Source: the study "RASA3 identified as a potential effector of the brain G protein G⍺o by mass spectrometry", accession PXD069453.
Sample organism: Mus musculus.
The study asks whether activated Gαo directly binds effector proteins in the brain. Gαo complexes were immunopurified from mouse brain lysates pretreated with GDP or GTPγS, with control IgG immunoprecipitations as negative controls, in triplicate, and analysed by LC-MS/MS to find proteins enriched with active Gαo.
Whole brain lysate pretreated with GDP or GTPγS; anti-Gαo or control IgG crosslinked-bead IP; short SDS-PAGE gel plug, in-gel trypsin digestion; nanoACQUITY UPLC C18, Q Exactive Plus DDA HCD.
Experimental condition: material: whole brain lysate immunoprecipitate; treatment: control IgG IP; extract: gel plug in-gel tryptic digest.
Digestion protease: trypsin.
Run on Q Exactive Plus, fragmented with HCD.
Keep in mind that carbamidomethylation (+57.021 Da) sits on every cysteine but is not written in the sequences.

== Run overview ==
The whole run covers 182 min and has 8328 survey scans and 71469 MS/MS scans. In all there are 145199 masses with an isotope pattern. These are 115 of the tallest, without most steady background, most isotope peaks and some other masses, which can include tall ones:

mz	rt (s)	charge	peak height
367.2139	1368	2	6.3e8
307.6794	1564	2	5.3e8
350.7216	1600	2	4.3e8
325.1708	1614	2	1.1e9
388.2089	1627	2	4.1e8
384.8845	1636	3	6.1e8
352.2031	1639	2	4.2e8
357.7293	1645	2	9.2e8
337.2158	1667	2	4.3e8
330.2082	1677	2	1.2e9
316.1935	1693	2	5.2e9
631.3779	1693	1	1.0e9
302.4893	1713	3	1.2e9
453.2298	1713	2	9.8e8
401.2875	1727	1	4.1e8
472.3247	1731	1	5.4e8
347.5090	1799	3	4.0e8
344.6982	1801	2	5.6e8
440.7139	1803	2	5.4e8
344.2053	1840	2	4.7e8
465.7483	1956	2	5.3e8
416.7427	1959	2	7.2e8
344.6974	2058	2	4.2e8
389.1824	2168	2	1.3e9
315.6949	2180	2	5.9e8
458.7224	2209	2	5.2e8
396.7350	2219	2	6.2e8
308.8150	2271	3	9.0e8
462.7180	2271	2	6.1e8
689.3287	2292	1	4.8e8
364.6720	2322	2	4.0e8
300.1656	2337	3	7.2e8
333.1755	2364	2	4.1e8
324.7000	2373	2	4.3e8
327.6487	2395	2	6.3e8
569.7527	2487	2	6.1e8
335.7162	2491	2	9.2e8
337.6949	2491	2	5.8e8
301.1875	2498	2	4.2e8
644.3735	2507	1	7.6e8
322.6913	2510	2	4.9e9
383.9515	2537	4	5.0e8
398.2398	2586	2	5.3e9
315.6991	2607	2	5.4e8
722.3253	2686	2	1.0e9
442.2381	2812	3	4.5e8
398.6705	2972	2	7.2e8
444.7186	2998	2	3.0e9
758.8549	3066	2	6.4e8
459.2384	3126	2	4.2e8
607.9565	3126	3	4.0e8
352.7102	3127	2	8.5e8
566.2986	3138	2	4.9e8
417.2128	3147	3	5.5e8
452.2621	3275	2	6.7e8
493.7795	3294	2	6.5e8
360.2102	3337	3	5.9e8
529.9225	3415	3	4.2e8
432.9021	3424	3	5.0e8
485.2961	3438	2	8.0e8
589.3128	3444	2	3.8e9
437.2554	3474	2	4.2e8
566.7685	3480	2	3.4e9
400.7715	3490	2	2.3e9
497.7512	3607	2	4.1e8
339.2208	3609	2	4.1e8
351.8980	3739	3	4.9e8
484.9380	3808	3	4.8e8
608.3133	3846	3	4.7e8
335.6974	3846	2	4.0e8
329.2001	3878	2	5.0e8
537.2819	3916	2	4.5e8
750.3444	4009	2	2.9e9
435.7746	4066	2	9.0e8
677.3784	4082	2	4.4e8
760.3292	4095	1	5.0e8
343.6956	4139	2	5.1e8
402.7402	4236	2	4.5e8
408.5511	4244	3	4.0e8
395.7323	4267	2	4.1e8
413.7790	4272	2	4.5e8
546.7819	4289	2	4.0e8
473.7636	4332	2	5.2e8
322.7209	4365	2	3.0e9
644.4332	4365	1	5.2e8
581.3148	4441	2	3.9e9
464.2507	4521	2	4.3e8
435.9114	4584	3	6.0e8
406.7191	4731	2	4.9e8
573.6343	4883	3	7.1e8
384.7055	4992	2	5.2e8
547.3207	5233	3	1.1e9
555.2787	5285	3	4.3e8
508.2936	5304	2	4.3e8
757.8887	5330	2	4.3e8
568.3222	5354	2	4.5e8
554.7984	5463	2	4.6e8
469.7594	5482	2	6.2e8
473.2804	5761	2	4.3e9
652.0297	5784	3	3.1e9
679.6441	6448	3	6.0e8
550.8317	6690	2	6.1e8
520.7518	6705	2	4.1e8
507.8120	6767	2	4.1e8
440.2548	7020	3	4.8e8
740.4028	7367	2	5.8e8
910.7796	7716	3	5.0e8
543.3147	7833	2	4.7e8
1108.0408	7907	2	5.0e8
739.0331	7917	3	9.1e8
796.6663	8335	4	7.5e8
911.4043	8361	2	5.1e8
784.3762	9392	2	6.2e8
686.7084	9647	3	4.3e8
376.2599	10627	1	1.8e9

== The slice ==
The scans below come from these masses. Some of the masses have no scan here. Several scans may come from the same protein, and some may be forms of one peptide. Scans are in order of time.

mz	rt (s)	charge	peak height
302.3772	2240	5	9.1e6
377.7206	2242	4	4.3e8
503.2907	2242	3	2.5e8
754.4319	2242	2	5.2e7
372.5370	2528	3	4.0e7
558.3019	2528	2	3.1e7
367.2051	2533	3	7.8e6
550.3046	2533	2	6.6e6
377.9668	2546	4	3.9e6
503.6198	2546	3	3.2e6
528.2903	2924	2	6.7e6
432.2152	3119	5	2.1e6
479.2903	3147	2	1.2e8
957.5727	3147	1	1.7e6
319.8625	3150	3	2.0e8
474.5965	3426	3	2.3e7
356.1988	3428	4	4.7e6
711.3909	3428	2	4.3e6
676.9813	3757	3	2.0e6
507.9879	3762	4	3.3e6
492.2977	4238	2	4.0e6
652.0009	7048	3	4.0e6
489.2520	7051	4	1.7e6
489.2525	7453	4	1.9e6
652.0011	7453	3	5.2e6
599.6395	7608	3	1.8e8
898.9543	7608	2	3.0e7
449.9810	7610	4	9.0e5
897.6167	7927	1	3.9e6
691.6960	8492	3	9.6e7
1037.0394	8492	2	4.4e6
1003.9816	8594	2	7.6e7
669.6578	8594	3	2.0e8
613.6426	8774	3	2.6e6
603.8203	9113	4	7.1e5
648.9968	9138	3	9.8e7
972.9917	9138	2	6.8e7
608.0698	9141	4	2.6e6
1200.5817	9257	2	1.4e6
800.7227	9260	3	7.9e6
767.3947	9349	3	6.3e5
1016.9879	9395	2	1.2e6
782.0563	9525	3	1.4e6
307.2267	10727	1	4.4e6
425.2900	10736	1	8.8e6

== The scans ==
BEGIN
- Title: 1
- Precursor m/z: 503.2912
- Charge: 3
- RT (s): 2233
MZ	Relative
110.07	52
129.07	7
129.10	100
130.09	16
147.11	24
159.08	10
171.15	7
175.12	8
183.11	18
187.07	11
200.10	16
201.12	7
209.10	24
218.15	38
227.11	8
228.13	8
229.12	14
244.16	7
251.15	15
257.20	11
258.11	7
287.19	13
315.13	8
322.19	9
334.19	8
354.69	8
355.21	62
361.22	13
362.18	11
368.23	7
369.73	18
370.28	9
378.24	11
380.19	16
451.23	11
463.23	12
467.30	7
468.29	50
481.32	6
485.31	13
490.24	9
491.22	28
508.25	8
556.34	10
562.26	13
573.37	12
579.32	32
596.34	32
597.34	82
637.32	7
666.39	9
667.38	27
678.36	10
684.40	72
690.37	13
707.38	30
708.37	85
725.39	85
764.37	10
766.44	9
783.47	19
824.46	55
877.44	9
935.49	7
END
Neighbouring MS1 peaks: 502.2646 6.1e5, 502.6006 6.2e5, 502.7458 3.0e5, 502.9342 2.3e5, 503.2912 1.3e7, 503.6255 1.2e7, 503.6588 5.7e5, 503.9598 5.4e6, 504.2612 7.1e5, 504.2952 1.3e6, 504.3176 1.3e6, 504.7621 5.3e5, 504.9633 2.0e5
Putative peptide: KKLDAQVQELHAK
Chance of being right: 99%
Protein: Myosin-10 (Myh10, Q61879)
Fragment assignments: 110.07: immonium H | 129.10: b2 2+ | 130.09: y1-NH3 | 147.11: y1 | 159.08: internal DA-CO | 187.07: internal DA | 200.10: internal AQ | 201.12: y2-NH3 | 209.10: internal HA | 218.15: y2 | 228.13: internal QV | 229.12: internal LD | 251.15: internal LH | 257.20: b2 | 258.11: internal QE | 315.13: internal DAQ | 322.19: internal LHA | 334.19: b6-NH3 2+ | 354.69: y6-NH3 2+ | 355.21: y3 | 362.18: internal ELH-H2O | 370.28: b3 | 380.19: internal ELH | 451.23: internal ELHA | 467.30: b4-H2O | 468.29: y4 | 485.31: b4 | 508.25: internal QELH | 556.34: b5 | 579.32: y5-H2O | 597.34: y5 | 666.39: b6-H2O | 667.38: b6-NH3 | 684.40: b6 | 707.38: y6-H2O | 708.37: y6-NH3 | 725.39: y6 | 766.44: b7-NH3 | 783.47: b7 | 824.46: y7 | 935.49: y8-NH3

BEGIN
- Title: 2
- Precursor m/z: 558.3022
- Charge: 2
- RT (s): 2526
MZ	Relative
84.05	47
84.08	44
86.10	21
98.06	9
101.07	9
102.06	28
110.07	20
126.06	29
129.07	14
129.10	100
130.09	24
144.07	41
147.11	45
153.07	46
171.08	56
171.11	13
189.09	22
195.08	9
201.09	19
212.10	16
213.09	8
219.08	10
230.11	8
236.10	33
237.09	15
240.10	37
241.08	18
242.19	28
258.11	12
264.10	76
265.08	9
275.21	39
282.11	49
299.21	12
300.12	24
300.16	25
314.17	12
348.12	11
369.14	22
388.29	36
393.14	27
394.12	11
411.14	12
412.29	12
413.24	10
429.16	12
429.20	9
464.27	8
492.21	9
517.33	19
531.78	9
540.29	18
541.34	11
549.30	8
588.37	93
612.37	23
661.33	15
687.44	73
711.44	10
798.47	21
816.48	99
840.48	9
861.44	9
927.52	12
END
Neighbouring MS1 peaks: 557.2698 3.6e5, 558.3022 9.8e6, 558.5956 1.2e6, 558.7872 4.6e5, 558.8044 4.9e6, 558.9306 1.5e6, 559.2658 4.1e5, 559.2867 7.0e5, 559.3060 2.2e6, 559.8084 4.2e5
Putative peptide: [Acetyl]-EQEVAELKK
Chance of being right: 90%
Protein: Myosin-10 (Myh10, Q61879)
Fragment assignments: 84.05: immonium E-H2O | 84.08: immonium K-NH3 | 86.10: immonium L/I | 101.07: immonium Q | 102.06: immonium E | 129.10: y1-H2O | 130.09: y1-NH3 | 144.07: a1 | 147.11: y1 | 275.21: y2 | 282.11: b2-H2O | 300.12: b2 | 300.16: internal EVA | 314.17: internal AEL | 388.29: y3 | 413.24: internal VAEL | 429.16: b3 | 517.33: y4 | 549.30: precursor-H2O 2+ | 588.37: y5 | 687.44: y6 | 798.47: y7-H2O | 816.48: y7 | 927.52: y8-NH3

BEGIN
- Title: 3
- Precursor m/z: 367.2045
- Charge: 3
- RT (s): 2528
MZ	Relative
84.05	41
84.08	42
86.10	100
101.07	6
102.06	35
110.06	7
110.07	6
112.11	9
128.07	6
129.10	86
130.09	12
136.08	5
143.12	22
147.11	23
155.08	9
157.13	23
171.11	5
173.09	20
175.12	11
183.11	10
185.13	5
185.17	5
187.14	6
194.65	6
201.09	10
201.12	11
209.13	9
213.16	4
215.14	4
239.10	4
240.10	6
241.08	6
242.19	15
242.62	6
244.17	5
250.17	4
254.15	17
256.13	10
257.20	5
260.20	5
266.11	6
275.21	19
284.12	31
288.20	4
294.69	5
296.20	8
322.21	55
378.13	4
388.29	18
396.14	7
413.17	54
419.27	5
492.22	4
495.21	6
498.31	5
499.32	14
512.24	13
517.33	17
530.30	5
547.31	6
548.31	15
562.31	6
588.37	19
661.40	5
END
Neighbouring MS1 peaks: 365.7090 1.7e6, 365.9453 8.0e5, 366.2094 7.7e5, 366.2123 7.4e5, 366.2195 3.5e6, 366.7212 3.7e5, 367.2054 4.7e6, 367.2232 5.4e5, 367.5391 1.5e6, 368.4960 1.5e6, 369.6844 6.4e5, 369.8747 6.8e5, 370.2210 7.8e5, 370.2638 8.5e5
Compared with scan 2, this peptide measures about 16.00 Da lighter. Recurring here: scan 2's y1, y2, y3, y4 and y5. Shifted by that mass: scan 2's b2 to 284.12, b3 to 413.17.
Putative peptide: [Delta:H(2)C(2)]-EQEVAELKK
Chance of being right: 90%
Protein: Myosin-10 (Myh10, Q61879)
Fragment assignments: 84.05: immonium E-H2O | 84.08: immonium K-NH3 | 86.10: immonium L/I | 101.07: immonium Q | 102.06: immonium E | 128.07: a1 | 129.10: y1-H2O | 130.09: y1-NH3 | 147.11: y1 | 194.65: y3 2+ | 250.17: y4-H2O 2+ | 256.13: a2 | 257.20: y2-H2O | 266.11: b2-H2O | 275.21: y2 | 284.12: b2 | 294.69: y5 2+ | 388.29: y3 | 396.14: b3-NH3 | 413.17: b3 | 495.21: b4-NH3 | 499.32: y4-H2O | 512.24: b4 | 517.33: y4 | 588.37: y5

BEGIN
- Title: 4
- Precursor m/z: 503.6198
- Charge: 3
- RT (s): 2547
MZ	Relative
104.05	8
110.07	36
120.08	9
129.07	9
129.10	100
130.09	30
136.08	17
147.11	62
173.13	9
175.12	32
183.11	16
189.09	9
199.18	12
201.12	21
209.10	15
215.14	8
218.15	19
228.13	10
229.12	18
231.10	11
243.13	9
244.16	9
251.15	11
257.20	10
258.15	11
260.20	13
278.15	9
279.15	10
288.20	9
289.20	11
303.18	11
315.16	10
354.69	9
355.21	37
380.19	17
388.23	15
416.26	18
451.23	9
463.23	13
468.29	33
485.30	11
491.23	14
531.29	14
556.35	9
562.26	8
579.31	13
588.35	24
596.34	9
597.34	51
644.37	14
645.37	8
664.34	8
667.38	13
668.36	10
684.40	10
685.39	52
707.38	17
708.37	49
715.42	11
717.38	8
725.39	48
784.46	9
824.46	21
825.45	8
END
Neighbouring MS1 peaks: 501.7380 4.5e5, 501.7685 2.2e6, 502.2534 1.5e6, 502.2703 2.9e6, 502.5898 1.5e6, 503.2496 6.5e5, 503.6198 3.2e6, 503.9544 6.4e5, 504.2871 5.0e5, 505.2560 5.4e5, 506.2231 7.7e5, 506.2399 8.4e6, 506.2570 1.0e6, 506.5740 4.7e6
Relative to scan 1, the neutral mass is about 0.99 Da heavier. Recurring here: that scan's b5, y1, y2, y3, y4, y5, y6 and y7. Shifted by that mass: that scan's b6 to 685.39, b7 to 784.46.
Putative peptide: KKLDAQ[Deamidated]VQELHAK
Chance of being right: 98%
Protein: Myosin-10 (Myh10, Q61879)
Fragment assignments: 110.07: immonium H | 129.10: b2 2+ | 130.09: y1-NH3 | 147.11: y1 | 201.12: y2-NH3 | 209.10: internal HA | 215.14: internal EL-CO | 218.15: y2 | 228.13: internal VQ | 229.12: internal LD | 243.13: internal EL | 251.15: internal LH | 257.20: b2 | 354.69: y6-NH3 2+ | 355.21: y3 | 380.19: internal ELH | 451.23: internal ELHA | 468.29: y4 | 485.30: b4 | 556.35: b5 | 597.34: y5 | 667.38: b6-H2O | 668.36: b6-NH3 | 685.39: b6 | 707.38: y6-H2O | 708.37: y6-NH3 | 725.39: y6 | 784.46: b7 | 824.46: y7

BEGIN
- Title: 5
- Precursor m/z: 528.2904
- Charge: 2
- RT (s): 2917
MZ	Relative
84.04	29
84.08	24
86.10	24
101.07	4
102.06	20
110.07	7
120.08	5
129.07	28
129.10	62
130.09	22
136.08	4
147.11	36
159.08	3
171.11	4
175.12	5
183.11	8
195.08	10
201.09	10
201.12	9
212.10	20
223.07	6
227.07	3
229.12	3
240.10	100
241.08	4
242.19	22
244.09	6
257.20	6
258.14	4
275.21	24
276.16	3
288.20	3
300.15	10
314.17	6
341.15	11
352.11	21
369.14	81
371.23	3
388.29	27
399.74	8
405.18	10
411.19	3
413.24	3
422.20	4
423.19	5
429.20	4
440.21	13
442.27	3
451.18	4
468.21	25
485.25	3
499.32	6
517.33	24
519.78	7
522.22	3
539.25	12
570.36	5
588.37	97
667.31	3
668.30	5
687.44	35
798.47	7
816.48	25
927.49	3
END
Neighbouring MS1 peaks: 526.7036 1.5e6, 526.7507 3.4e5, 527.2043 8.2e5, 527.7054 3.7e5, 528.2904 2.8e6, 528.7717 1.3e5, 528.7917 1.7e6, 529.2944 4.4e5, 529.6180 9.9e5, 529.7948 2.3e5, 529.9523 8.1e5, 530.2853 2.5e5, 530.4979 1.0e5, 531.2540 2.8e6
Compared with scan 3, this peptide measures about 44.03 Da lighter. Recurring here: scan 3's y1, y2, y3, y4 and y5. Moved by the same mass: scan 3's b2 to 240.10, b3 to 369.14, b4 to 468.21.
Putative peptide: E[Dehydrated]QEVAELKK
Chance of being right: 75%
Competing matches: EQE[Dehydrated]VAELKK (confidence 10%)
Same sequence; the site is what is uncertain.
Protein: Myosin-10 (Myh10, Q61879)
Fragment assignments for the first candidate: 84.04: a1 | 84.08: immonium K-NH3 | 86.10: immonium L/I | 101.07: immonium Q | 102.06: immonium E | 129.10: y1-H2O | 130.09: y1-NH3 | 147.11: y1 | 171.11: internal VA | 201.09: internal AE | 201.12: internal EV-CO | 212.10: a2 | 223.07: b2-NH3 | 229.12: internal EV | 240.10: b2 | 242.19: internal LK | 257.20: y2-H2O | 275.21: y2 | 300.15: internal EVA | 314.17: internal AEL | 341.15: a3 | 352.11: b3-NH3 | 369.14: b3 | 371.23: internal ELK | 388.29: y3 | 399.74: y7-H2O 2+ | 413.24: internal VAEL | 429.20: internal EVAE | 440.21: a4 | 442.27: internal AELK | 451.18: b4-NH3 | 468.21: b4 | 499.32: y4-H2O | 517.33: y4 | 519.78: precursor-NH3 2+ | 522.22: b5-NH3 | 539.25: b5 | 570.36: y5-H2O | 588.37: y5 | 687.44: y6 | 798.47: y7-H2O | 816.48: y7

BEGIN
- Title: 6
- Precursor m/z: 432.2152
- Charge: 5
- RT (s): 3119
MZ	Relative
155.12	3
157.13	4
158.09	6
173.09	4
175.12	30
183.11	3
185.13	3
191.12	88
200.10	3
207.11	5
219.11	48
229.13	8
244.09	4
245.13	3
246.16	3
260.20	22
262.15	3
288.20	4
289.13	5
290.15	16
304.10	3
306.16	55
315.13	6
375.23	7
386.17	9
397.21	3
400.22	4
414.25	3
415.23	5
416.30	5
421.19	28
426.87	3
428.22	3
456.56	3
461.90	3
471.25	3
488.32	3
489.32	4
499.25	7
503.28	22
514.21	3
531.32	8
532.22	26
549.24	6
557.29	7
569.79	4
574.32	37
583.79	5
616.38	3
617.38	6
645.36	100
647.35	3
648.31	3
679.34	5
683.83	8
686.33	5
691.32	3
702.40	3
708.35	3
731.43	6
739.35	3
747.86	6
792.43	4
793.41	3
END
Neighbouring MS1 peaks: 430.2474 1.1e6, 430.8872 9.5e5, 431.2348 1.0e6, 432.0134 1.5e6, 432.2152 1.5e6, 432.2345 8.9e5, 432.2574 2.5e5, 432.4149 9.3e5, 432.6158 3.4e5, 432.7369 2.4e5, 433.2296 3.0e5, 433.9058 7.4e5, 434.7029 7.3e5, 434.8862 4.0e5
Putative peptide: KALEDETKNHEAQIQDMR picked at isotope +1
Chance of being right: 99%
Protein: Myosin-10 (Myh10, Q61879)
Fragment assignments: 158.09: y1-NH3 | 175.12: y1 | 183.11: b2-NH3 | 289.13: y2-NH3 | 306.16: y2 | 421.19: y3 | 532.22: y4-NH3 | 549.24: y4 | 557.29: b5 | 583.79: b10 2+ | 648.31: b11 2+ | 683.83: b12 2+ | 686.33: b6 | 739.35: b13-NH3 2+ | 747.86: b13 2+

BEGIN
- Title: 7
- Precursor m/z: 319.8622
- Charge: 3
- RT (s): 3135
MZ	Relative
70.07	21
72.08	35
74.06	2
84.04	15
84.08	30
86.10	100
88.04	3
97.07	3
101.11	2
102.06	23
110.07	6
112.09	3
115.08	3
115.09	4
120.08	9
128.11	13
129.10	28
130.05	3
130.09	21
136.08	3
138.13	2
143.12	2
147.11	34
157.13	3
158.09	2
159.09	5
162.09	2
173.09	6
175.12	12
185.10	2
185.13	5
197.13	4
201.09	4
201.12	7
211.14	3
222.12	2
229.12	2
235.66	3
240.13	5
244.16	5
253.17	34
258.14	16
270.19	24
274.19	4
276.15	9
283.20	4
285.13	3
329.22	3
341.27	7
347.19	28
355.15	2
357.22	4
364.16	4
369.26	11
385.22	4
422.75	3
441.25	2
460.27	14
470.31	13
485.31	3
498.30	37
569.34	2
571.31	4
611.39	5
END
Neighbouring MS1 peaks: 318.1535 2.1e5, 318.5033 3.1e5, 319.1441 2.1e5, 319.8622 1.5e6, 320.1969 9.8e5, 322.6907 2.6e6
Putative peptide: LRVELAEK
Chance of being right: 99%
Protein: Myosin-10 (Myh10, Q61879)
Fragment assignments: 72.08: immonium V | 74.06: y1 2+ | 84.04: immonium E-H2O | 84.08: immonium K-NH3 | 86.10: immonium L/I | 101.11: immonium K | 102.06: immonium E | 112.09: immonium R-NH3 | 129.10: y1-H2O | 130.09: y1-NH3 | 147.11: y1 | 157.13: internal LA-CO | 173.09: internal AE-CO | 185.13: internal LA | 201.09: internal AE | 201.12: internal VE-CO | 229.12: internal VE | 253.17: b2-NH3 | 258.14: y2-H2O | 270.19: b2 | 276.15: y2 | 341.27: a3 | 347.19: y3 | 369.26: b3 | 385.22: internal RVE | 422.75: y7 2+ | 460.27: y4 | 470.31: a4 | 498.30: b4 | 571.31: y5-H2O | 611.39: b5

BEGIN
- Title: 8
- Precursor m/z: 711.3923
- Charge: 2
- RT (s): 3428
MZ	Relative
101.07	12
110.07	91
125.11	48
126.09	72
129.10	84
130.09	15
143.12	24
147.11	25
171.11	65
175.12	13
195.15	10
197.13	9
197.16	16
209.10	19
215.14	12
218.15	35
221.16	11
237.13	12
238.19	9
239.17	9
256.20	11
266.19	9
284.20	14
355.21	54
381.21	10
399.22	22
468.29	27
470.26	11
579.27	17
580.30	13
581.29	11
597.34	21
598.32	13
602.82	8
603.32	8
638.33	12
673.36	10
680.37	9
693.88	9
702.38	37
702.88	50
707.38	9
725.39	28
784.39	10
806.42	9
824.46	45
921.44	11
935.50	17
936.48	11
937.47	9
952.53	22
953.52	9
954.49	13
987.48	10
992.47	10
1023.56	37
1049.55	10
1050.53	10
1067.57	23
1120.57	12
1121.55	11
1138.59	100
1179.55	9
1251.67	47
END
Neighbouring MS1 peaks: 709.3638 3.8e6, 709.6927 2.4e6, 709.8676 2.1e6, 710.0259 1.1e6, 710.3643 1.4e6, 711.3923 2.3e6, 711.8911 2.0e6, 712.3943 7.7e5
Relative to scan 1, the neutral mass is about 86.08 Da lighter. Recurring here: scan 1's y1, y2, y3, y4, y5, y6 and y7. Shifted by that mass: scan 1's b2 to 171.11 (b1 here), b3 to 284.20 (b2 here), b4 to 399.22 (b3 here), b5 to 470.26 (b4 here), b6 to 598.32 (b5 here).
Putative peptide: [Acetyl]-KLDAQVQELHAK
Chance of being right: 90%
Protein: Myosin-10 (Myh10, Q61879)
Fragment assignments: 101.07: immonium Q | 110.07: immonium H | 129.10: y1-H2O | 130.09: y1-NH3 | 143.12: a1 | 147.11: y1 | 171.11: b1 | 209.10: internal HA | 218.15: y2 | 256.20: a2 | 266.19: b2-H2O | 284.20: b2 | 355.21: y3 | 381.21: b3-H2O | 399.22: b3 | 468.29: y4 | 470.26: b4 | 580.30: b5-H2O | 581.29: b5-NH3 | 597.34: y5 | 598.32: b5 | 602.82: b10 2+ | 638.33: b11 2+ | 680.37: b6-NH3 | 702.38: precursor-H2O 2+ | 702.88: precursor-NH3 2+ | 707.38: y6-H2O | 725.39: y6 | 824.46: y7 | 935.50: y8-NH3 | 936.48: b8-H2O | 937.47: b8-NH3 | 952.53: y8 | 954.49: b8 | 1023.56: y9 | 1067.57: b9 | 1120.57: y10-H2O | 1121.55: y10-NH3 | 1138.59: y10 | 1251.67: y11

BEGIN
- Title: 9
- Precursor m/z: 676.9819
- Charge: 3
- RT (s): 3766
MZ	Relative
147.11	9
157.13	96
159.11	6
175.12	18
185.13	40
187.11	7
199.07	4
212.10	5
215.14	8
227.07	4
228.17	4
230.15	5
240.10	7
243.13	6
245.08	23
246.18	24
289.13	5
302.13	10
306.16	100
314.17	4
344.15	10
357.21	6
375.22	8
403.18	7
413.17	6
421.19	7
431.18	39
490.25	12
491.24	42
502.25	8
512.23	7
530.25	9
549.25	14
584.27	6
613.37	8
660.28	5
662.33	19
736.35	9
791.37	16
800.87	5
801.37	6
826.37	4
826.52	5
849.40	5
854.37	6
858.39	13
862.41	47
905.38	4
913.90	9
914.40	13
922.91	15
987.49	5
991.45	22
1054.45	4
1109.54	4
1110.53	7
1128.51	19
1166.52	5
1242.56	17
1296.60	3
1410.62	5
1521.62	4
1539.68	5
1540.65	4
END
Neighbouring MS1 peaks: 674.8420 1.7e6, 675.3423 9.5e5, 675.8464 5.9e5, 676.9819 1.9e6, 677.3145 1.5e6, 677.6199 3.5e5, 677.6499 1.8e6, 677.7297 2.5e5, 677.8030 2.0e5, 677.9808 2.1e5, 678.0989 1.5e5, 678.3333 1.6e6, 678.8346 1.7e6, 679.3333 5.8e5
Putative peptide: ALEDETKNHEAQ[Deamidated]IQDMR
Chance of being right: 99%
Protein: Myosin-10 (Myh10, Q61879)
Fragment assignments: 157.13: a2 | 175.12: y1 | 185.13: b2 | 215.14: internal LE-CO | 227.07: internal ED-H2O | 230.15: internal TK | 243.13: internal LE | 245.08: internal ED | 289.13: y2-NH3 | 306.16: y2 | 314.17: b3 | 421.19: y3 | 549.25: y4 | 584.27: b10 2+ | 662.33: y5 | 736.35: y12 2+ | 791.37: y6 | 800.87: y13 2+ | 801.37: y13 2+ iso1 | 858.39: y14 2+ | 862.41: y7 | 913.90: y15-H2O 2+ | 914.40: y15-NH3 2+ | 922.91: y15 2+ | 991.45: y8 | 1128.51: y9 | 1242.56: y10

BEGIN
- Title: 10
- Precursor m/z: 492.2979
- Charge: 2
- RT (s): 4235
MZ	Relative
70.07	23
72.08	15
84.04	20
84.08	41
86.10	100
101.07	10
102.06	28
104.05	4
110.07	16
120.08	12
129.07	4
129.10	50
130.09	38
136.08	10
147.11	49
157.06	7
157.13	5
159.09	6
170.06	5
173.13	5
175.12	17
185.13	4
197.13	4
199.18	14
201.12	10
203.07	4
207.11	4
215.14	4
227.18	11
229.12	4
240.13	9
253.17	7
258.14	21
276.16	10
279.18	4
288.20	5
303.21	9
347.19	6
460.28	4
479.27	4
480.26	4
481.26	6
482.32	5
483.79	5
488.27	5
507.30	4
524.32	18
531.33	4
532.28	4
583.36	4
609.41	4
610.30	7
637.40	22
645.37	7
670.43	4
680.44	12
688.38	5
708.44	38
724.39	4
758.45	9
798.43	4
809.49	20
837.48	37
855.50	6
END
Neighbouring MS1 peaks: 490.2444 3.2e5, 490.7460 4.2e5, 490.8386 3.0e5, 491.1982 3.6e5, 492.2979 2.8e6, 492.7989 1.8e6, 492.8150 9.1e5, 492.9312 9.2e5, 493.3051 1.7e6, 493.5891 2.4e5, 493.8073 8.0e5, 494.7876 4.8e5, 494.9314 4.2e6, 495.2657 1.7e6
Relative to scan 7, this peptide measures about 26.02 Da heavier. Shared peaks include that scan's y1, y2, y3 and y4. Shifted by that mass: that scan's b4 to 524.32, b5 to 637.40.
Putative peptide: [Delta:H(2)C(2)]-LRVELAEK
Chance of being right: 80%
Competing matches: something else (confidence 20%)
Protein: Myosin-10 (Myh10, Q61879), if the peptide is right
Fragment assignments: 72.08: immonium V | 84.04: immonium E-H2O | 84.08: immonium K-NH3 | 86.10: immonium L/I | 102.06: immonium E | 129.10: y1-H2O | 130.09: y1-NH3 | 147.11: y1 | 157.13: internal LA-CO | 185.13: internal LA | 201.12: internal VE-CO | 229.12: internal VE | 258.14: y2-H2O | 276.16: y2 | 279.18: b2-NH3 | 347.19: y3 | 460.28: y4 | 524.32: b4 | 609.41: a5 | 637.40: b5 | 680.44: a6 | 688.38: y6 | 708.44: b6 | 809.49: a7 | 837.48: b7

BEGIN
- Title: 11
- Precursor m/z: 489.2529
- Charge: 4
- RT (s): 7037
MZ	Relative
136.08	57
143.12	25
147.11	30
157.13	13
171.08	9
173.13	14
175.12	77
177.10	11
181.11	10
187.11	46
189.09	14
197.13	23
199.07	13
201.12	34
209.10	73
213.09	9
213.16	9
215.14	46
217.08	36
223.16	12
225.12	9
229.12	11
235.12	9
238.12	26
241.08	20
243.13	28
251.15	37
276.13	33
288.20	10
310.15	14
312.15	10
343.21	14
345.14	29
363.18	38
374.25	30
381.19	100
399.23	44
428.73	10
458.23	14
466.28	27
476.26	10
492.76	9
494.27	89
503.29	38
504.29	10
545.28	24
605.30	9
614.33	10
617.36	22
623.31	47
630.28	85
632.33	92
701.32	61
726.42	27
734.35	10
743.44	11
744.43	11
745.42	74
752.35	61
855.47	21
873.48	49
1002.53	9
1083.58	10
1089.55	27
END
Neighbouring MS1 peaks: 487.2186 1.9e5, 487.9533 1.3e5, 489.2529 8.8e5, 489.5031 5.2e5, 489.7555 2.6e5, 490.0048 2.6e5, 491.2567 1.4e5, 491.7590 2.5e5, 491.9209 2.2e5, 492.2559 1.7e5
Putative peptide: HATALEELSEQLEQ[Deamidated]AKR
Chance of being right: 99%
Protein: Myosin-10 (Myh10, Q61879)
Fragment assignments: 173.13: internal LS-CO | 175.12: y1 | 181.11: a2 | 189.09: internal SE-CO | 199.07: internal SE-H2O | 201.12: internal LS | 209.10: b2 | 215.14: internal LE-CO | 217.08: internal SE | 225.12: internal LE-H2O | 243.13: internal LE | 310.15: b3 | 345.14: internal SEQ | 363.18: b4-H2O | 374.25: y3 | 381.19: b4 | 428.73: y7-NH3 2+ | 466.28: a5 | 476.26: b5-H2O | 492.76: y8-H2O 2+ | 494.27: b5 | 503.29: y4 | 545.28: y9 2+ | 605.30: b6-H2O | 614.33: y5-H2O | 623.31: b6 | 632.33: y5 | 734.35: b7-H2O | 745.42: y6 | 752.35: b7 | 855.47: y7-H2O | 873.48: y7 | 1002.53: y8 | 1089.55: y9

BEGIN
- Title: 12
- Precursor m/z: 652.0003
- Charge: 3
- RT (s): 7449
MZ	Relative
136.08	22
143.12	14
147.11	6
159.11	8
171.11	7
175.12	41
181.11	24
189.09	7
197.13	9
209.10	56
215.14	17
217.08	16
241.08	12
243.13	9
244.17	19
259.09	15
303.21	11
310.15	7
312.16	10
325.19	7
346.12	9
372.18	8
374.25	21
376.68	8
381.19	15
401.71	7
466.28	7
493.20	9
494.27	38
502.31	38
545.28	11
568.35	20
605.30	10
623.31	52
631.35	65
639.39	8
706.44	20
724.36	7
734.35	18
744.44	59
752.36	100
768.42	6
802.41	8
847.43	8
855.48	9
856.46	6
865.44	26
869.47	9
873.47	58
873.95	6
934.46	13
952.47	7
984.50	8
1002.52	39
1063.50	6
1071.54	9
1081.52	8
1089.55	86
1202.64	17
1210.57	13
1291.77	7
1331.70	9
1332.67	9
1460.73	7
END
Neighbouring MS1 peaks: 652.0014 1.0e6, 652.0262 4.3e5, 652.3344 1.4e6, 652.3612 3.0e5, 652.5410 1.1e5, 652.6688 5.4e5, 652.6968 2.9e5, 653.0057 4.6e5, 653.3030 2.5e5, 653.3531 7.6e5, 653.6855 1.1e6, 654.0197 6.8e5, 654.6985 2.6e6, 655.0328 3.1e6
The same neutral mass as scan 11, at another charge, but 7 min later. A modification may sit on another residue here, which would move the fragments between the two sites. The peaks in common include that scan's b6, b7, y1, y3, y7, y8, y9 and y9 2+.
Putative peptide: HATALEELSEQ[Deamidated]LEQAKR
Chance of being right: 99%
Protein: Myosin-10 (Myh10, Q61879)
Fragment assignments: 175.12: y1 | 181.11: a2 | 189.09: internal SE-CO | 209.10: b2 | 217.08: internal SE | 241.08: internal EE-H2O | 259.09: internal EE | 303.21: y2 | 310.15: b3 | 312.16: b6 2+ | 346.12: internal SEQ[Deamidated] | 372.18: internal LEE | 374.25: y3 | 376.68: b7 2+ | 381.19: b4 | 466.28: a5 | 494.27: b5 | 502.31: y4 | 545.28: y9 2+ | 605.30: b6-H2O | 623.31: b6 | 631.35: y5 | 724.36: a7 | 734.35: b7-H2O | 744.44: y6 | 752.36: b7 | 847.43: b8-H2O | 865.44: b8 | 873.47: y7 | 934.46: b9-H2O | 952.47: b9 | 984.50: y8-H2O | 1002.52: y8 | 1063.50: b10-H2O | 1071.54: y9-H2O | 1081.52: b10 | 1089.55: y9 | 1202.64: y10 | 1210.57: b11 | 1460.73: y12

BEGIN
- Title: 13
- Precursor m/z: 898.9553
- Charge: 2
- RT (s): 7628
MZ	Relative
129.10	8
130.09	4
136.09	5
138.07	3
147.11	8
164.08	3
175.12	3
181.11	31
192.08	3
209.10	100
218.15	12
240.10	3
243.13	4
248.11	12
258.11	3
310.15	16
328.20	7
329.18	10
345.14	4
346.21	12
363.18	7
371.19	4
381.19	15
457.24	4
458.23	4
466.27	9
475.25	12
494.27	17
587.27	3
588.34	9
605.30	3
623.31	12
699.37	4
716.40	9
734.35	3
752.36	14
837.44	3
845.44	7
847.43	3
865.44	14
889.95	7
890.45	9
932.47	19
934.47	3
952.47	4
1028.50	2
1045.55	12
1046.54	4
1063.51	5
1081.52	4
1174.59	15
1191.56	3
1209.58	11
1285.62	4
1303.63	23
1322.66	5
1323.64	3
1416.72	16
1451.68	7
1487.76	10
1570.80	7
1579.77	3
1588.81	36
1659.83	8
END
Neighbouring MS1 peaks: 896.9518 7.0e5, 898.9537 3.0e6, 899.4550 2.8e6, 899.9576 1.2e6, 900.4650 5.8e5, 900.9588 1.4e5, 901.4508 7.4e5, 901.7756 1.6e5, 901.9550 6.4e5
Against scan 12, the neutral mass is about 157.08 Da lighter. The peaks in common include scan 12's b3, b4, b5, b6, b7, b8, b9 and b10. Moved by the same mass: that scan's y7 to 716.40 (y6 here), y8 to 845.44 (y7 here), y9 to 932.47 (y8 here), y10 to 1045.55 (y9 here), y12 to 1303.63 (y11 here).
Putative peptide: HATALEELSEQLEQAK
Chance of being right: 99%
Protein: Myosin-10 (Myh10, Q61879)
Fragment assignments: 129.10: y1-H2O | 130.09: y1-NH3 | 147.11: y1 | 181.11: a2 | 209.10: b2 | 218.15: y2 | 240.10: internal EQ-H2O | 243.13: internal LE | 258.11: internal EQ | 310.15: b3 | 328.20: y3-H2O | 329.18: y3-NH3 | 345.14: internal SEQ | 346.21: y3 | 363.18: b4-H2O | 371.19: internal EQL | 381.19: b4 | 457.24: y4-H2O | 458.23: y4-NH3 | 466.27: a5 | 475.25: y4 | 494.27: b5 | 588.34: y5 | 605.30: b6-H2O | 623.31: b6 | 699.37: y6-NH3 | 716.40: y6 | 734.35: b7-H2O | 752.36: b7 | 837.44: a8 | 845.44: y7 | 847.43: b8-H2O | 865.44: b8 | 889.95: precursor-H2O 2+ | 890.45: precursor-NH3 2+ | 932.47: y8 | 934.47: b9-H2O | 952.47: b9 | 1045.55: y9 | 1063.51: b10-H2O | 1081.52: b10 | 1174.59: y10 | 1191.56: b11-H2O | 1209.58: b11 | 1285.62: y11-H2O | 1303.63: y11 | 1322.66: b12 | 1416.72: y12 | 1487.76: y13 | 1570.80: y14-H2O | 1579.77: b14 | 1588.81: y14 | 1659.83: y15

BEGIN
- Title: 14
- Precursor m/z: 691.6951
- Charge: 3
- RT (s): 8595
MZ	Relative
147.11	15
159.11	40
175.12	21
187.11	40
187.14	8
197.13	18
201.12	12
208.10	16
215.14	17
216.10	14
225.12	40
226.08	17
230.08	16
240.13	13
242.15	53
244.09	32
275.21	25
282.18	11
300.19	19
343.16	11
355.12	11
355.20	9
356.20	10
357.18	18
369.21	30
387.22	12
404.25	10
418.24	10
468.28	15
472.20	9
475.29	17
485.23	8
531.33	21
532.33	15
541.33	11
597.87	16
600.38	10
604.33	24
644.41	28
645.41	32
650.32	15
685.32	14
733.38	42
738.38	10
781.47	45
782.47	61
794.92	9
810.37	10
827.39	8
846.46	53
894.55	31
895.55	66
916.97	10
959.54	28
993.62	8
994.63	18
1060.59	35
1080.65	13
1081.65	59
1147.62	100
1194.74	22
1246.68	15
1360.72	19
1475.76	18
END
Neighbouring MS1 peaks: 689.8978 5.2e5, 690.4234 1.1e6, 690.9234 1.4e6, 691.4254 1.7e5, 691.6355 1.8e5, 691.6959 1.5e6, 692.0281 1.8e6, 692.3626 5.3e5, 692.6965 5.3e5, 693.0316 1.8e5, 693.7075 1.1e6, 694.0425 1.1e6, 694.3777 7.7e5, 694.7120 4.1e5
Putative peptide: LQNELDNVSTLLEEAEKK
Chance of being right: 99%
Protein: Myosin-10 (Myh10, Q61879)
Fragment assignments: 147.11: y1 | 225.12: b2-NH3 | 242.15: b2 | 275.21: y2 | 343.16: internal LDN | 356.20: b3 | 357.18: internal NEL | 387.22: y3-NH3 | 404.25: y3 | 472.20: internal NELD | 475.29: y4 | 485.23: b4 | 604.33: y5 | 733.38: y6 | 738.38: y13 2+ | 794.92: y14 2+ | 827.39: b7 | 846.46: y7 | 959.54: y8 | 1060.59: y9 | 1147.62: y10 | 1246.68: y11 | 1360.72: y12 | 1475.76: y13

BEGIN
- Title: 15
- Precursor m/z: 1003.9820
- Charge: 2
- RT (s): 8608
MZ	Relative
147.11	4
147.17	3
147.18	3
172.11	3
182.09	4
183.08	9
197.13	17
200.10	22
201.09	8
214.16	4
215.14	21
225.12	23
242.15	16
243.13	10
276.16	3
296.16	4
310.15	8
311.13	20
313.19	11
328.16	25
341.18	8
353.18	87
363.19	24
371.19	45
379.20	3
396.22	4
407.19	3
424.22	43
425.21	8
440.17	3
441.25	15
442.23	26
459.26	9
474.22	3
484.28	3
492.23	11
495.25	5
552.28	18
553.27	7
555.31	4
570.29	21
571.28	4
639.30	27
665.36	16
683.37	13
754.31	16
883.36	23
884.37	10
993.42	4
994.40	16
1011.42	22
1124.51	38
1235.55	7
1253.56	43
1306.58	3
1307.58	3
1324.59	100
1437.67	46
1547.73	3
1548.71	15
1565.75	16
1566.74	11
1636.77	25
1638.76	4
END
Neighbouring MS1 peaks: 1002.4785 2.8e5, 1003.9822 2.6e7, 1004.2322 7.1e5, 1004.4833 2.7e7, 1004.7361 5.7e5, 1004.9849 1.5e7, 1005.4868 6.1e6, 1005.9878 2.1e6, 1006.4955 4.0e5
Putative peptide: ELQAQIAELQEDFESEK
Chance of being right: 99%
Protein: Myosin-10 (Myh10, Q61879)
Fragment assignments: 147.11: y1 | 172.11: internal QA-CO | 183.08: internal AE-H2O | 200.10: internal QA | 201.09: internal AE | 214.16: internal LQ-CO | 215.14: a2 | 225.12: b2-H2O | 242.15: internal LQ | 243.13: b2 | 276.16: y2 | 313.19: internal LQA | 328.16: internal QAQ | 353.18: b3-H2O | 363.19: y3 | 371.19: b3 | 424.22: b4-H2O | 441.25: internal LQAQ | 442.23: b4 | 474.22: y4-H2O | 492.23: y4 | 552.28: b5-H2O | 570.29: b5 | 639.30: y5 | 665.36: b6-H2O | 683.37: b6 | 993.42: y8-H2O | 994.40: y8-NH3 | 1011.42: y8 | 1124.51: y9 | 1235.55: y10-H2O | 1253.56: y10 | 1306.58: y11-H2O | 1307.58: y11-H2O iso1 | 1324.59: y11 | 1437.67: y12 | 1547.73: y13-H2O | 1548.71: y13-NH3 | 1636.77: y14

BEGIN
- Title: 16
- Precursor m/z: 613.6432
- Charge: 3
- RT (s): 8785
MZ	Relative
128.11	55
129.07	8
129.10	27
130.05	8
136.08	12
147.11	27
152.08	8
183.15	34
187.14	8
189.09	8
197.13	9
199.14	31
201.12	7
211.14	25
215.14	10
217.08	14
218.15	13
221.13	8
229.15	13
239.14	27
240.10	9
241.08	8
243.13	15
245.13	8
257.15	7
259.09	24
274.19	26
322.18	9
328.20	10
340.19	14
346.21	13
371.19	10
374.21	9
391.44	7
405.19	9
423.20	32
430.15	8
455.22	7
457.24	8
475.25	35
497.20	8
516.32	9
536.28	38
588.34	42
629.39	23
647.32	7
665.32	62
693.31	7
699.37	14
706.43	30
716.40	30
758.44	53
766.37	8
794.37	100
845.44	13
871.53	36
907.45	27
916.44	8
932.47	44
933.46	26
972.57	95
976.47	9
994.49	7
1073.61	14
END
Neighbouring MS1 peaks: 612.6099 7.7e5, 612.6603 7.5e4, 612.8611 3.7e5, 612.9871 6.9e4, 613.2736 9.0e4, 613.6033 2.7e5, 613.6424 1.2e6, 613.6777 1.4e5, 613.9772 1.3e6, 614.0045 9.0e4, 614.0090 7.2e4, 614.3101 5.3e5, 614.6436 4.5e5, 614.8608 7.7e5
Relative to scan 13, this peptide measures about 42.01 Da heavier. The peaks in common include scan 13's y1, y2, y3, y4, y5, y6, y7 and y8. Shifted by that mass: scan 13's b4 to 423.20, b5 to 536.28, b6 to 665.32, b7 to 794.37, b8 to 907.45.
Putative peptide: [Acetyl]-HATALEELSEQLEQAK
Chance of being right: 65%
Competing matches: something else (confidence 35%)
Protein: Myosin-10 (Myh10, Q61879), if the peptide is right
Fragment assignments: 129.10: y1-H2O | 147.11: y1 | 152.08: a1 | 189.09: internal SE-CO | 201.12: y2-NH3 | 215.14: internal LE-CO | 217.08: internal SE | 218.15: y2 | 241.08: internal EE-H2O | 243.13: internal LE | 259.09: internal EE | 328.20: y3-H2O | 346.21: y3 | 371.19: internal EQL | 405.19: b4-H2O | 423.20: b4 | 457.24: y4-H2O | 475.25: y4 | 536.28: b5 | 588.34: y5 | 647.32: b6-H2O | 665.32: b6 | 699.37: y6-NH3 | 716.40: y6 | 766.37: a7 | 794.37: b7 | 845.44: y7 | 907.45: b8 | 932.47: y8 | 976.47: b9-H2O | 994.49: b9

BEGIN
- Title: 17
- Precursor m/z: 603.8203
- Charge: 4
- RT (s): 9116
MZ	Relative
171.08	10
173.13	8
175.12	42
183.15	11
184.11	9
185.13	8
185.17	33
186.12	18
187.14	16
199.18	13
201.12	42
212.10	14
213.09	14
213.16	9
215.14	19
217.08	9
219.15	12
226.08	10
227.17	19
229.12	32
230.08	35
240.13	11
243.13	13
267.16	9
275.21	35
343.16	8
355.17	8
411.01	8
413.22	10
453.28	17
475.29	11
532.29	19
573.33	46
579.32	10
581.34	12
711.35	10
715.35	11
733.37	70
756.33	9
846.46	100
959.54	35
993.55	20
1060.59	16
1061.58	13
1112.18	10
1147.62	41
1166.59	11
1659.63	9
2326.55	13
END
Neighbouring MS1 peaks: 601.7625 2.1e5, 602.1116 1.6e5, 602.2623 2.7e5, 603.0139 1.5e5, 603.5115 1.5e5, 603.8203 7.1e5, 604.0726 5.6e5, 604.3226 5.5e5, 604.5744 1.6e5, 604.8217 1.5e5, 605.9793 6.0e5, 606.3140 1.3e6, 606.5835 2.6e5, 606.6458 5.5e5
Compared with scan 14, the neutral mass is about 339.19 Da heavier. Recurring here: that scan's y2, y4, y6, y7, y8, y9 and y10. Shifted by that mass: scan 14's b2 to 581.34 (b5 here).
Putative peptide: [Delta:H(2)C(2)]-ANKLQNELDNVSTLLEEAEKK
Chance of being right: 85%
Competing matches: something else (confidence 15%)
Protein: Myosin-10 (Myh10, Q61879)
Fragment assignments: 184.11: a2 | 212.10: b2 | 275.21: y2 | 343.16: internal LDN | 453.28: b4 | 475.29: y4 | 581.34: b5 | 733.37: y6 | 846.46: y7 | 959.54: y8 | 1060.59: y9 | 1147.62: y10

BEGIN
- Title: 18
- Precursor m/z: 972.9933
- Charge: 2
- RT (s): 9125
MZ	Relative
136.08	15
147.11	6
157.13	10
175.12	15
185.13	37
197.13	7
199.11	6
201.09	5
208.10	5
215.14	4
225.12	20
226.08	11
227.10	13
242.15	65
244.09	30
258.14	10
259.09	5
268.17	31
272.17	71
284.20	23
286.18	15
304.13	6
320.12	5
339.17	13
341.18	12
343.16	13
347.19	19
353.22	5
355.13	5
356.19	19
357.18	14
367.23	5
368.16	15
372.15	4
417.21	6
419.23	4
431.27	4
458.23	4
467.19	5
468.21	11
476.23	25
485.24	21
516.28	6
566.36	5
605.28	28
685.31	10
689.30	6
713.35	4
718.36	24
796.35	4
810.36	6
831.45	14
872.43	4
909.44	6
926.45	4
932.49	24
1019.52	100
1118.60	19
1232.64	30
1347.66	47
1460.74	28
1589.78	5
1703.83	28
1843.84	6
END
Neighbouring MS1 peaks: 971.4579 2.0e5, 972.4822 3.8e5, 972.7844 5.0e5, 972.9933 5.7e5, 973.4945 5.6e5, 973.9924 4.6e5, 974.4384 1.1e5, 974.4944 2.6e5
Against scan 14, the neutral mass is about 128.09 Da lighter. The peaks in common include that scan's b2, b3, b4 and y1. Shifted by that mass: that scan's y4 to 347.19 (y3 here), y5 to 476.23 (y4 here), y6 to 605.28 (y5 here), y7 to 718.36 (y6 here), y8 to 831.45 (y7 here).
Putative peptide: LQNELDNVSTLLEEAEK
Chance of being right: 99%
Protein: Myosin-10 (Myh10, Q61879)
Fragment assignments: 147.11: y1 | 197.13: internal TL-H2O | 201.09: internal EA | 215.14: internal TL | 225.12: b2-NH3 | 226.08: internal NE-H2O | 242.15: b2 | 244.09: internal NE | 258.14: y2-H2O | 259.09: internal EE | 339.17: b3-NH3 | 343.16: internal LDN | 347.19: y3 | 356.19: b3 | 357.18: internal NEL | 372.15: internal QNE | 458.23: y4-H2O | 468.21: b4-NH3 | 476.23: y4 | 485.24: b4 | 605.28: y5 | 713.35: b6 | 718.36: y6 | 810.36: b7-NH3 | 831.45: y7 | 909.44: b8-NH3 | 926.45: b8 | 932.49: y8 | 1019.52: y9 | 1118.60: y10 | 1232.64: y11 | 1347.66: y12 | 1460.74: y13 | 1589.78: y14 | 1703.83: y15

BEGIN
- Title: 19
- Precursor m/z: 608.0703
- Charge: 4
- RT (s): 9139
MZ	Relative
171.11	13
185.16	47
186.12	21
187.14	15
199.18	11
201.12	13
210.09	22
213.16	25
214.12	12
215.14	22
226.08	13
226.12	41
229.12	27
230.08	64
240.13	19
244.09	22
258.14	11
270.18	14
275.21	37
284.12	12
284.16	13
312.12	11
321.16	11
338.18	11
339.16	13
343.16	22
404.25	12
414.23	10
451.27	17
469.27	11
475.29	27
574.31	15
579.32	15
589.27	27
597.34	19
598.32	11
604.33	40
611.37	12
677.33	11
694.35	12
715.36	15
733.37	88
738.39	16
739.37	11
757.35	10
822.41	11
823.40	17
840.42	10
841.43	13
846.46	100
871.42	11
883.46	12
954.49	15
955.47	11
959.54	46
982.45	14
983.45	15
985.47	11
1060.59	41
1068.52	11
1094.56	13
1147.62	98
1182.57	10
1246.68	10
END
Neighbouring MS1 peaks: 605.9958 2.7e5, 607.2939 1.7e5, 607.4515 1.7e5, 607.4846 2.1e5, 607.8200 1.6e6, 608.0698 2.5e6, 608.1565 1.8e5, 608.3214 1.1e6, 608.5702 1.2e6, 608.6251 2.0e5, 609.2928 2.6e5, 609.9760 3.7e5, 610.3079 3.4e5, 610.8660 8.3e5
Compared with scan 17, this peptide measures about 17.00 Da heavier. Shared peaks include that scan's y2, y4, y6, y7, y8, y9 and y10.
Putative peptide: [Carbamyl]-ANKLQNELDNVSTLLEEAEKK
Chance of being right: 70%
Competing matches: something else (confidence 30%)
Protein: Myosin-10 (Myh10, Q61879), if the peptide is right
Fragment assignments: 186.12: internal NV-CO | 187.14: internal TL-CO | 201.12: internal LD-CO | 214.12: internal NV | 215.14: internal TL | 226.08: internal NE-H2O | 229.12: internal LD | 230.08: internal DN | 240.13: internal EK-H2O | 244.09: internal NE | 258.14: internal EK | 275.21: y2 | 343.16: internal LDN | 404.25: y3 | 475.29: y4 | 574.31: y10 2+ | 598.32: b5 | 604.33: y5 | 694.35: b6-H2O | 715.36: y6-H2O | 733.37: y6 | 738.39: y13 2+ | 823.40: b7-H2O | 841.43: b7 | 846.46: y7 | 954.49: b8 | 959.54: y8 | 1060.59: y9 | 1147.62: y10 | 1246.68: y11

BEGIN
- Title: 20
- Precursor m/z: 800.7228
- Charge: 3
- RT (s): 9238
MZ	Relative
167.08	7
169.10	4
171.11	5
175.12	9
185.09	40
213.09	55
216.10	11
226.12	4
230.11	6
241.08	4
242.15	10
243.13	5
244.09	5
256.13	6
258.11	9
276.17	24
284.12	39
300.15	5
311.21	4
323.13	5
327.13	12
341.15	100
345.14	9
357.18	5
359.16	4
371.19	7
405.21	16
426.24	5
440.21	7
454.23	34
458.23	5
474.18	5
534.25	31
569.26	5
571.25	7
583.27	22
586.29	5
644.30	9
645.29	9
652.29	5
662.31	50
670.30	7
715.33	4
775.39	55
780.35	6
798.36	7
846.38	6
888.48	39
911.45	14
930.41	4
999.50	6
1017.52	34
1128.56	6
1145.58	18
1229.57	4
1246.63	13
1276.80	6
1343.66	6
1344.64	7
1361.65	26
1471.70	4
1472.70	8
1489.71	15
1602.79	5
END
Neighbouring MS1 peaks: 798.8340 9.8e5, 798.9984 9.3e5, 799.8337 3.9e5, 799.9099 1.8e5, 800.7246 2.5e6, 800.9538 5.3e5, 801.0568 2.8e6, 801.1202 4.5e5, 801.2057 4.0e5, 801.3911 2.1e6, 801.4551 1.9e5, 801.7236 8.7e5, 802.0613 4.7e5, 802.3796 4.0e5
Putative peptide: [Delta:H(2)C(2)]-DAAGLESQLQDTQELLQEETR
Chance of being right: 85%
Competing matches: something else (confidence 15%)
Protein: Myosin-10 (Myh10, Q61879)
Fragment assignments: 171.11: internal GL | 175.12: y1 | 185.09: a2 | 213.09: b2 | 216.10: internal SQ | 230.11: internal TQ | 242.15: internal QL | 243.13: internal LE | 244.09: internal QD | 256.13: a3 | 258.11: internal QE | 276.17: y2 | 284.12: b3 | 300.15: internal GLE | 323.13: b4-H2O | 327.13: internal ESQ-H2O | 341.15: b4 | 345.14: internal ESQ | 357.18: internal LQD | 359.16: internal TQE | 371.19: internal QEL | 405.21: y3 | 454.23: b5 | 458.23: internal LESQ | 474.18: internal DTQE | 534.25: y4 | 583.27: b6 | 644.30: y5-H2O | 645.29: y5-NH3 | 652.29: b7-H2O | 662.31: y5 | 670.30: b7 | 775.39: y6 | 780.35: b8-H2O | 798.36: b8 | 888.48: y7 | 911.45: b9 | 999.50: y8-H2O | 1017.52: y8 | 1128.56: y9-NH3 | 1145.58: y9 | 1246.63: y10 | 1361.65: y11 | 1471.70: y12-H2O | 1489.71: y12 | 1602.79: y13

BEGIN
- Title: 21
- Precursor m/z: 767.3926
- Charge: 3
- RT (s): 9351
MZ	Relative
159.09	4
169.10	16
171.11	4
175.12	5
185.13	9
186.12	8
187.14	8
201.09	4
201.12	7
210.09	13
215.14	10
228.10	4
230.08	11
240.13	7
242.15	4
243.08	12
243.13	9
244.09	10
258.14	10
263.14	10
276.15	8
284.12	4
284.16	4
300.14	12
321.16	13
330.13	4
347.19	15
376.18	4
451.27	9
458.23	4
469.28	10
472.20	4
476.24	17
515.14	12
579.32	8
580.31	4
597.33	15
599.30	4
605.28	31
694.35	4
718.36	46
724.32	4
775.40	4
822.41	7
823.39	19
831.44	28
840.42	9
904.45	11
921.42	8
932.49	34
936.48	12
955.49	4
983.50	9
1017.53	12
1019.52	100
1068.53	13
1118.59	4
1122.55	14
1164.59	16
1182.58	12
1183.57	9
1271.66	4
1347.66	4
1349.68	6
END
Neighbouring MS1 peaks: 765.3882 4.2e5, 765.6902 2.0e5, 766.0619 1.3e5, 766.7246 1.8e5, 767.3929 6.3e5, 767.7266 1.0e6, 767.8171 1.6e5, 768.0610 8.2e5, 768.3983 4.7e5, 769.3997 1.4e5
Compared with scan 18, this peptide measures about 355.18 Da heavier. Shared peaks include scan 18's y4, y5, y6, y7, y8, y9, y10 and y12. Moved by the same mass: scan 18's b2 to 597.33 (b5 here), b4 to 840.42 (b7 here), b6 to 1068.53 (b9 here).
Putative peptide: [Acetyl]-ANKLQNELDNVSTLLEEAEK
Chance of being right: 85%
Competing matches: something else (confidence 15%)
Protein: Myosin-10 (Myh10, Q61879)
Fragment assignments: 187.14: internal TL-CO | 201.09: internal EA | 210.09: b2-H2O | 215.14: internal TL | 228.10: b2 | 230.08: internal DN | 242.15: internal LQ | 243.13: internal EL | 244.09: internal NE | 258.14: y2-H2O | 276.15: y2 | 330.13: internal EEA | 347.19: y3 | 451.27: b4-H2O | 458.23: y4-H2O | 469.28: b4 | 472.20: internal NELD | 476.24: y4 | 579.32: b5-H2O | 580.31: b5-NH3 | 597.33: b5 | 605.28: y5 | 694.35: b6-NH3 | 718.36: y6 | 822.41: b7-H2O | 823.39: b7-NH3 | 831.44: y7 | 840.42: b7 | 904.45: b16-NH3 2+ | 932.49: y8 | 936.48: b8-NH3 | 1019.52: y9 | 1068.53: b9 | 1118.59: y10 | 1182.58: b10 | 1347.66: y12

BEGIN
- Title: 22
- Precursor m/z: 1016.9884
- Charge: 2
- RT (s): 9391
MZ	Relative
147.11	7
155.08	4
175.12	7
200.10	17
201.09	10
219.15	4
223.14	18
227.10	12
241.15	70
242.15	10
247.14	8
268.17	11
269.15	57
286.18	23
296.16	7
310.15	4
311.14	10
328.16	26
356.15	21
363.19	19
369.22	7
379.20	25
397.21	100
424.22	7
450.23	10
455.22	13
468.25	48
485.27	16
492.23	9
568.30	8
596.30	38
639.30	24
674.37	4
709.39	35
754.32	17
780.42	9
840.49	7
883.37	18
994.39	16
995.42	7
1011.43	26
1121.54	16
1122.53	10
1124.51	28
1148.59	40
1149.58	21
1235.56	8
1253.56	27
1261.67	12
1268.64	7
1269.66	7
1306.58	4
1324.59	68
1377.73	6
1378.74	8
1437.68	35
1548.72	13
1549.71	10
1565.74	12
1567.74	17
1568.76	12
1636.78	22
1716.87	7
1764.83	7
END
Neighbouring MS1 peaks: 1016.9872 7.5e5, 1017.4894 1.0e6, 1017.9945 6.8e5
Against scan 15, this peptide measures about 26.01 Da heavier. The peaks in common include that scan's y4, y5, y8, y9, y10, y11, y12 and y14. Moved by the same mass: that scan's b2 to 269.15, b3 to 397.21, b4 to 468.25, b5 to 596.30, b6 to 709.39.
Putative peptide: [Delta:H(2)C(2)]-ELQAQIAELQEDFESEK
Chance of being right: 90%
Protein: Myosin-10 (Myh10, Q61879)
Fragment assignments: 147.11: y1 | 200.10: internal QA | 201.09: internal AE | 241.15: a2 | 269.15: b2 | 328.16: internal QAQ | 363.19: y3 | 369.22: a3 | 379.20: b3-H2O | 397.21: b3 | 450.23: b4-H2O | 468.25: b4 | 492.23: y4 | 596.30: b5 | 639.30: y5 | 709.39: b6 | 754.32: y6 | 780.42: b7 | 883.37: y7 | 994.39: y8-NH3 | 1011.43: y8 | 1124.51: y9 | 1253.56: y10 | 1306.58: y11-H2O | 1324.59: y11 | 1437.68: y12 | 1565.74: y13 | 1636.78: y14 | 1764.83: y15

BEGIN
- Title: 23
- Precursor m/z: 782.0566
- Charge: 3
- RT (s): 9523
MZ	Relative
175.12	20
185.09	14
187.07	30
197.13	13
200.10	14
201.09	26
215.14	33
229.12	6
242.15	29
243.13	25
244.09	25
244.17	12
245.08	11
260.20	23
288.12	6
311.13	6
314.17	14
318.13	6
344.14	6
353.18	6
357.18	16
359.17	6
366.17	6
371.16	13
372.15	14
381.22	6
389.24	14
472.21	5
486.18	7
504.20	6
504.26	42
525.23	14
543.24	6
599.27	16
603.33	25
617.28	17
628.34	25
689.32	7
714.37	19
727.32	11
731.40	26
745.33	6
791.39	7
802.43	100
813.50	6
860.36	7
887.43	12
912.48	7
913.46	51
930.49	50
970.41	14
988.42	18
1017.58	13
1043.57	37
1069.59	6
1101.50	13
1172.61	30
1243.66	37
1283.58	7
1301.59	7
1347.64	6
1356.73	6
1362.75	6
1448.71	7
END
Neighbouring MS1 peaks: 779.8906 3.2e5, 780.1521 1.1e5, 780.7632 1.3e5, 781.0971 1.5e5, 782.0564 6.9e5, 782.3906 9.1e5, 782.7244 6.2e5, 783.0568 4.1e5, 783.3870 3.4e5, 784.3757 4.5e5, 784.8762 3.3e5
Putative peptide: GETTDLQDQIAELQAQVDELK
Chance of being right: 99%
Protein: Myosin-10 (Myh10, Q61879)
Fragment assignments: 187.07: b2 | 200.10: internal QA | 201.09: internal AE | 215.14: internal EL-CO | 229.12: internal DL | 242.15: internal LQ | 243.13: internal EL | 244.09: internal QD | 245.08: internal DE | 260.20: y2 | 288.12: b3 | 314.17: internal IAE | 318.13: internal TTD | 344.14: internal VDE | 357.18: internal DLQ | 371.16: b4-H2O | 372.15: internal QDQ | 389.24: y3 | 472.21: internal DLQD | 486.18: b5-H2O | 504.20: b5 | 504.26: y4 | 599.27: b6-H2O | 603.33: y5 | 617.28: b6 | 714.37: y6-NH3 | 727.32: b7-H2O | 731.40: y6 | 745.33: b7 | 791.39: y14-H2O 2+ | 802.43: y7 | 860.36: b8 | 912.48: y8-H2O | 913.46: y8-NH3 | 930.49: y8 | 970.41: b9-H2O | 988.42: b9 | 1043.57: y9 | 1101.50: b10 | 1172.61: y10 | 1243.66: y11 | 1283.58: b12-H2O | 1301.59: b12 | 1356.73: y12

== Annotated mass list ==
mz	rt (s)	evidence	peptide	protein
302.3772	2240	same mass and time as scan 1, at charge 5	KKLDAQVQELHAK	Myh10
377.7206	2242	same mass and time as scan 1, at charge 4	KKLDAQVQELHAK	Myh10
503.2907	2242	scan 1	KKLDAQVQELHAK	Myh10
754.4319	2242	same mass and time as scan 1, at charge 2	KKLDAQVQELHAK	Myh10
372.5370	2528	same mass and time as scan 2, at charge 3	[Acetyl]-EQEVAELKK	Myh10
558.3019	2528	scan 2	[Acetyl]-EQEVAELKK	Myh10
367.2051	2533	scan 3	[Delta:H(2)C(2)]-EQEVAELKK	Myh10
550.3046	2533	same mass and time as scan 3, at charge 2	[Delta:H(2)C(2)]-EQEVAELKK	Myh10
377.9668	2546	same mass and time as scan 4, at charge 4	KKLDAQ[Deamidated]VQELHAK	Myh10
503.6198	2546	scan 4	KKLDAQ[Deamidated]VQELHAK	Myh10
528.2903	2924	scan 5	E[Dehydrated]QEVAELKK (site uncertain)	Myh10
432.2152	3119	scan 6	KALEDETKNHEAQIQDMR picked at isotope +1	Myh10
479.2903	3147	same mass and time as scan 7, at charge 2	LRVELAEK	Myh10
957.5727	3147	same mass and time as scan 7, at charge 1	LRVELAEK	Myh10
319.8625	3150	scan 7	LRVELAEK	Myh10
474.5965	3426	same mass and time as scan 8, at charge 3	[Acetyl]-KLDAQVQELHAK	Myh10
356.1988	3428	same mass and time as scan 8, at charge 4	[Acetyl]-KLDAQVQELHAK	Myh10
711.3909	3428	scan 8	[Acetyl]-KLDAQVQELHAK	Myh10
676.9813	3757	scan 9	ALEDETKNHEAQ[Deamidated]IQDMR	Myh10
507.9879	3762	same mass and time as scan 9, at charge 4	ALEDETKNHEAQ[Deamidated]IQDMR	Myh10
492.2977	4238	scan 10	[Delta:H(2)C(2)]-LRVELAEK (uncertain)	Myh10, if the peptide is right
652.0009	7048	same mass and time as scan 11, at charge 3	HATALEELSEQLEQ[Deamidated]AKR	Myh10
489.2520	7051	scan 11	HATALEELSEQLEQ[Deamidated]AKR	Myh10
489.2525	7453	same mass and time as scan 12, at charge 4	HATALEELSEQ[Deamidated]LEQAKR	Myh10
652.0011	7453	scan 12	HATALEELSEQ[Deamidated]LEQAKR	Myh10
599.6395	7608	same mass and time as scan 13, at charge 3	HATALEELSEQLEQAK	Myh10
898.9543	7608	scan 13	HATALEELSEQLEQAK	Myh10
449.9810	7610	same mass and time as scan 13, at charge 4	HATALEELSEQLEQAK	Myh10
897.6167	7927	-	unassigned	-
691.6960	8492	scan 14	LQNELDNVSTLLEEAEKK	Myh10
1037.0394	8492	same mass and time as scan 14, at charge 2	LQNELDNVSTLLEEAEKK	Myh10
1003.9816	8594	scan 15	ELQAQIAELQEDFESEK	Myh10
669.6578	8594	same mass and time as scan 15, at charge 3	ELQAQIAELQEDFESEK	Myh10
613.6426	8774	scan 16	[Acetyl]-HATALEELSEQLEQAK (uncertain)	Myh10, if the peptide is right
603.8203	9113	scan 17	[Delta:H(2)C(2)]-ANKLQNELDNVSTLLEEAEKK	Myh10
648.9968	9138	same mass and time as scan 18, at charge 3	LQNELDNVSTLLEEAEK	Myh10
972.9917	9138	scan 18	LQNELDNVSTLLEEAEK	Myh10
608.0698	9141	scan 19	[Carbamyl]-ANKLQNELDNVSTLLEEAEKK (uncertain)	Myh10, if the peptide is right
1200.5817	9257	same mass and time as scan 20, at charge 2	[Delta:H(2)C(2)]-DAAGLESQLQDTQELLQEETR	Myh10
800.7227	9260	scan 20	[Delta:H(2)C(2)]-DAAGLESQLQDTQELLQEETR	Myh10
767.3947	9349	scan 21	[Acetyl]-ANKLQNELDNVSTLLEEAEK	Myh10
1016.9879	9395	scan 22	[Delta:H(2)C(2)]-ELQAQIAELQEDFESEK	Myh10
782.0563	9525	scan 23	GETTDLQDQIAELQAQVDELK	Myh10
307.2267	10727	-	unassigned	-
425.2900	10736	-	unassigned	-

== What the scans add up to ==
- Scans 1, 2, 3, 4, 5, 6, 7, 8, 9, 11, 12, 13, 14, 15, 17, 18, 20, 21, 22 and 23: 15 peptides of Myosin-10 (Myh10, Q61879). These scans cover residues 1062-1082, 1115-1131, 1173-1198, 1201-1217, 1255-1267, 1274-1302 and 1309-1329 of its 1976 residues. Scans 10, 16 and 19 may belong here too.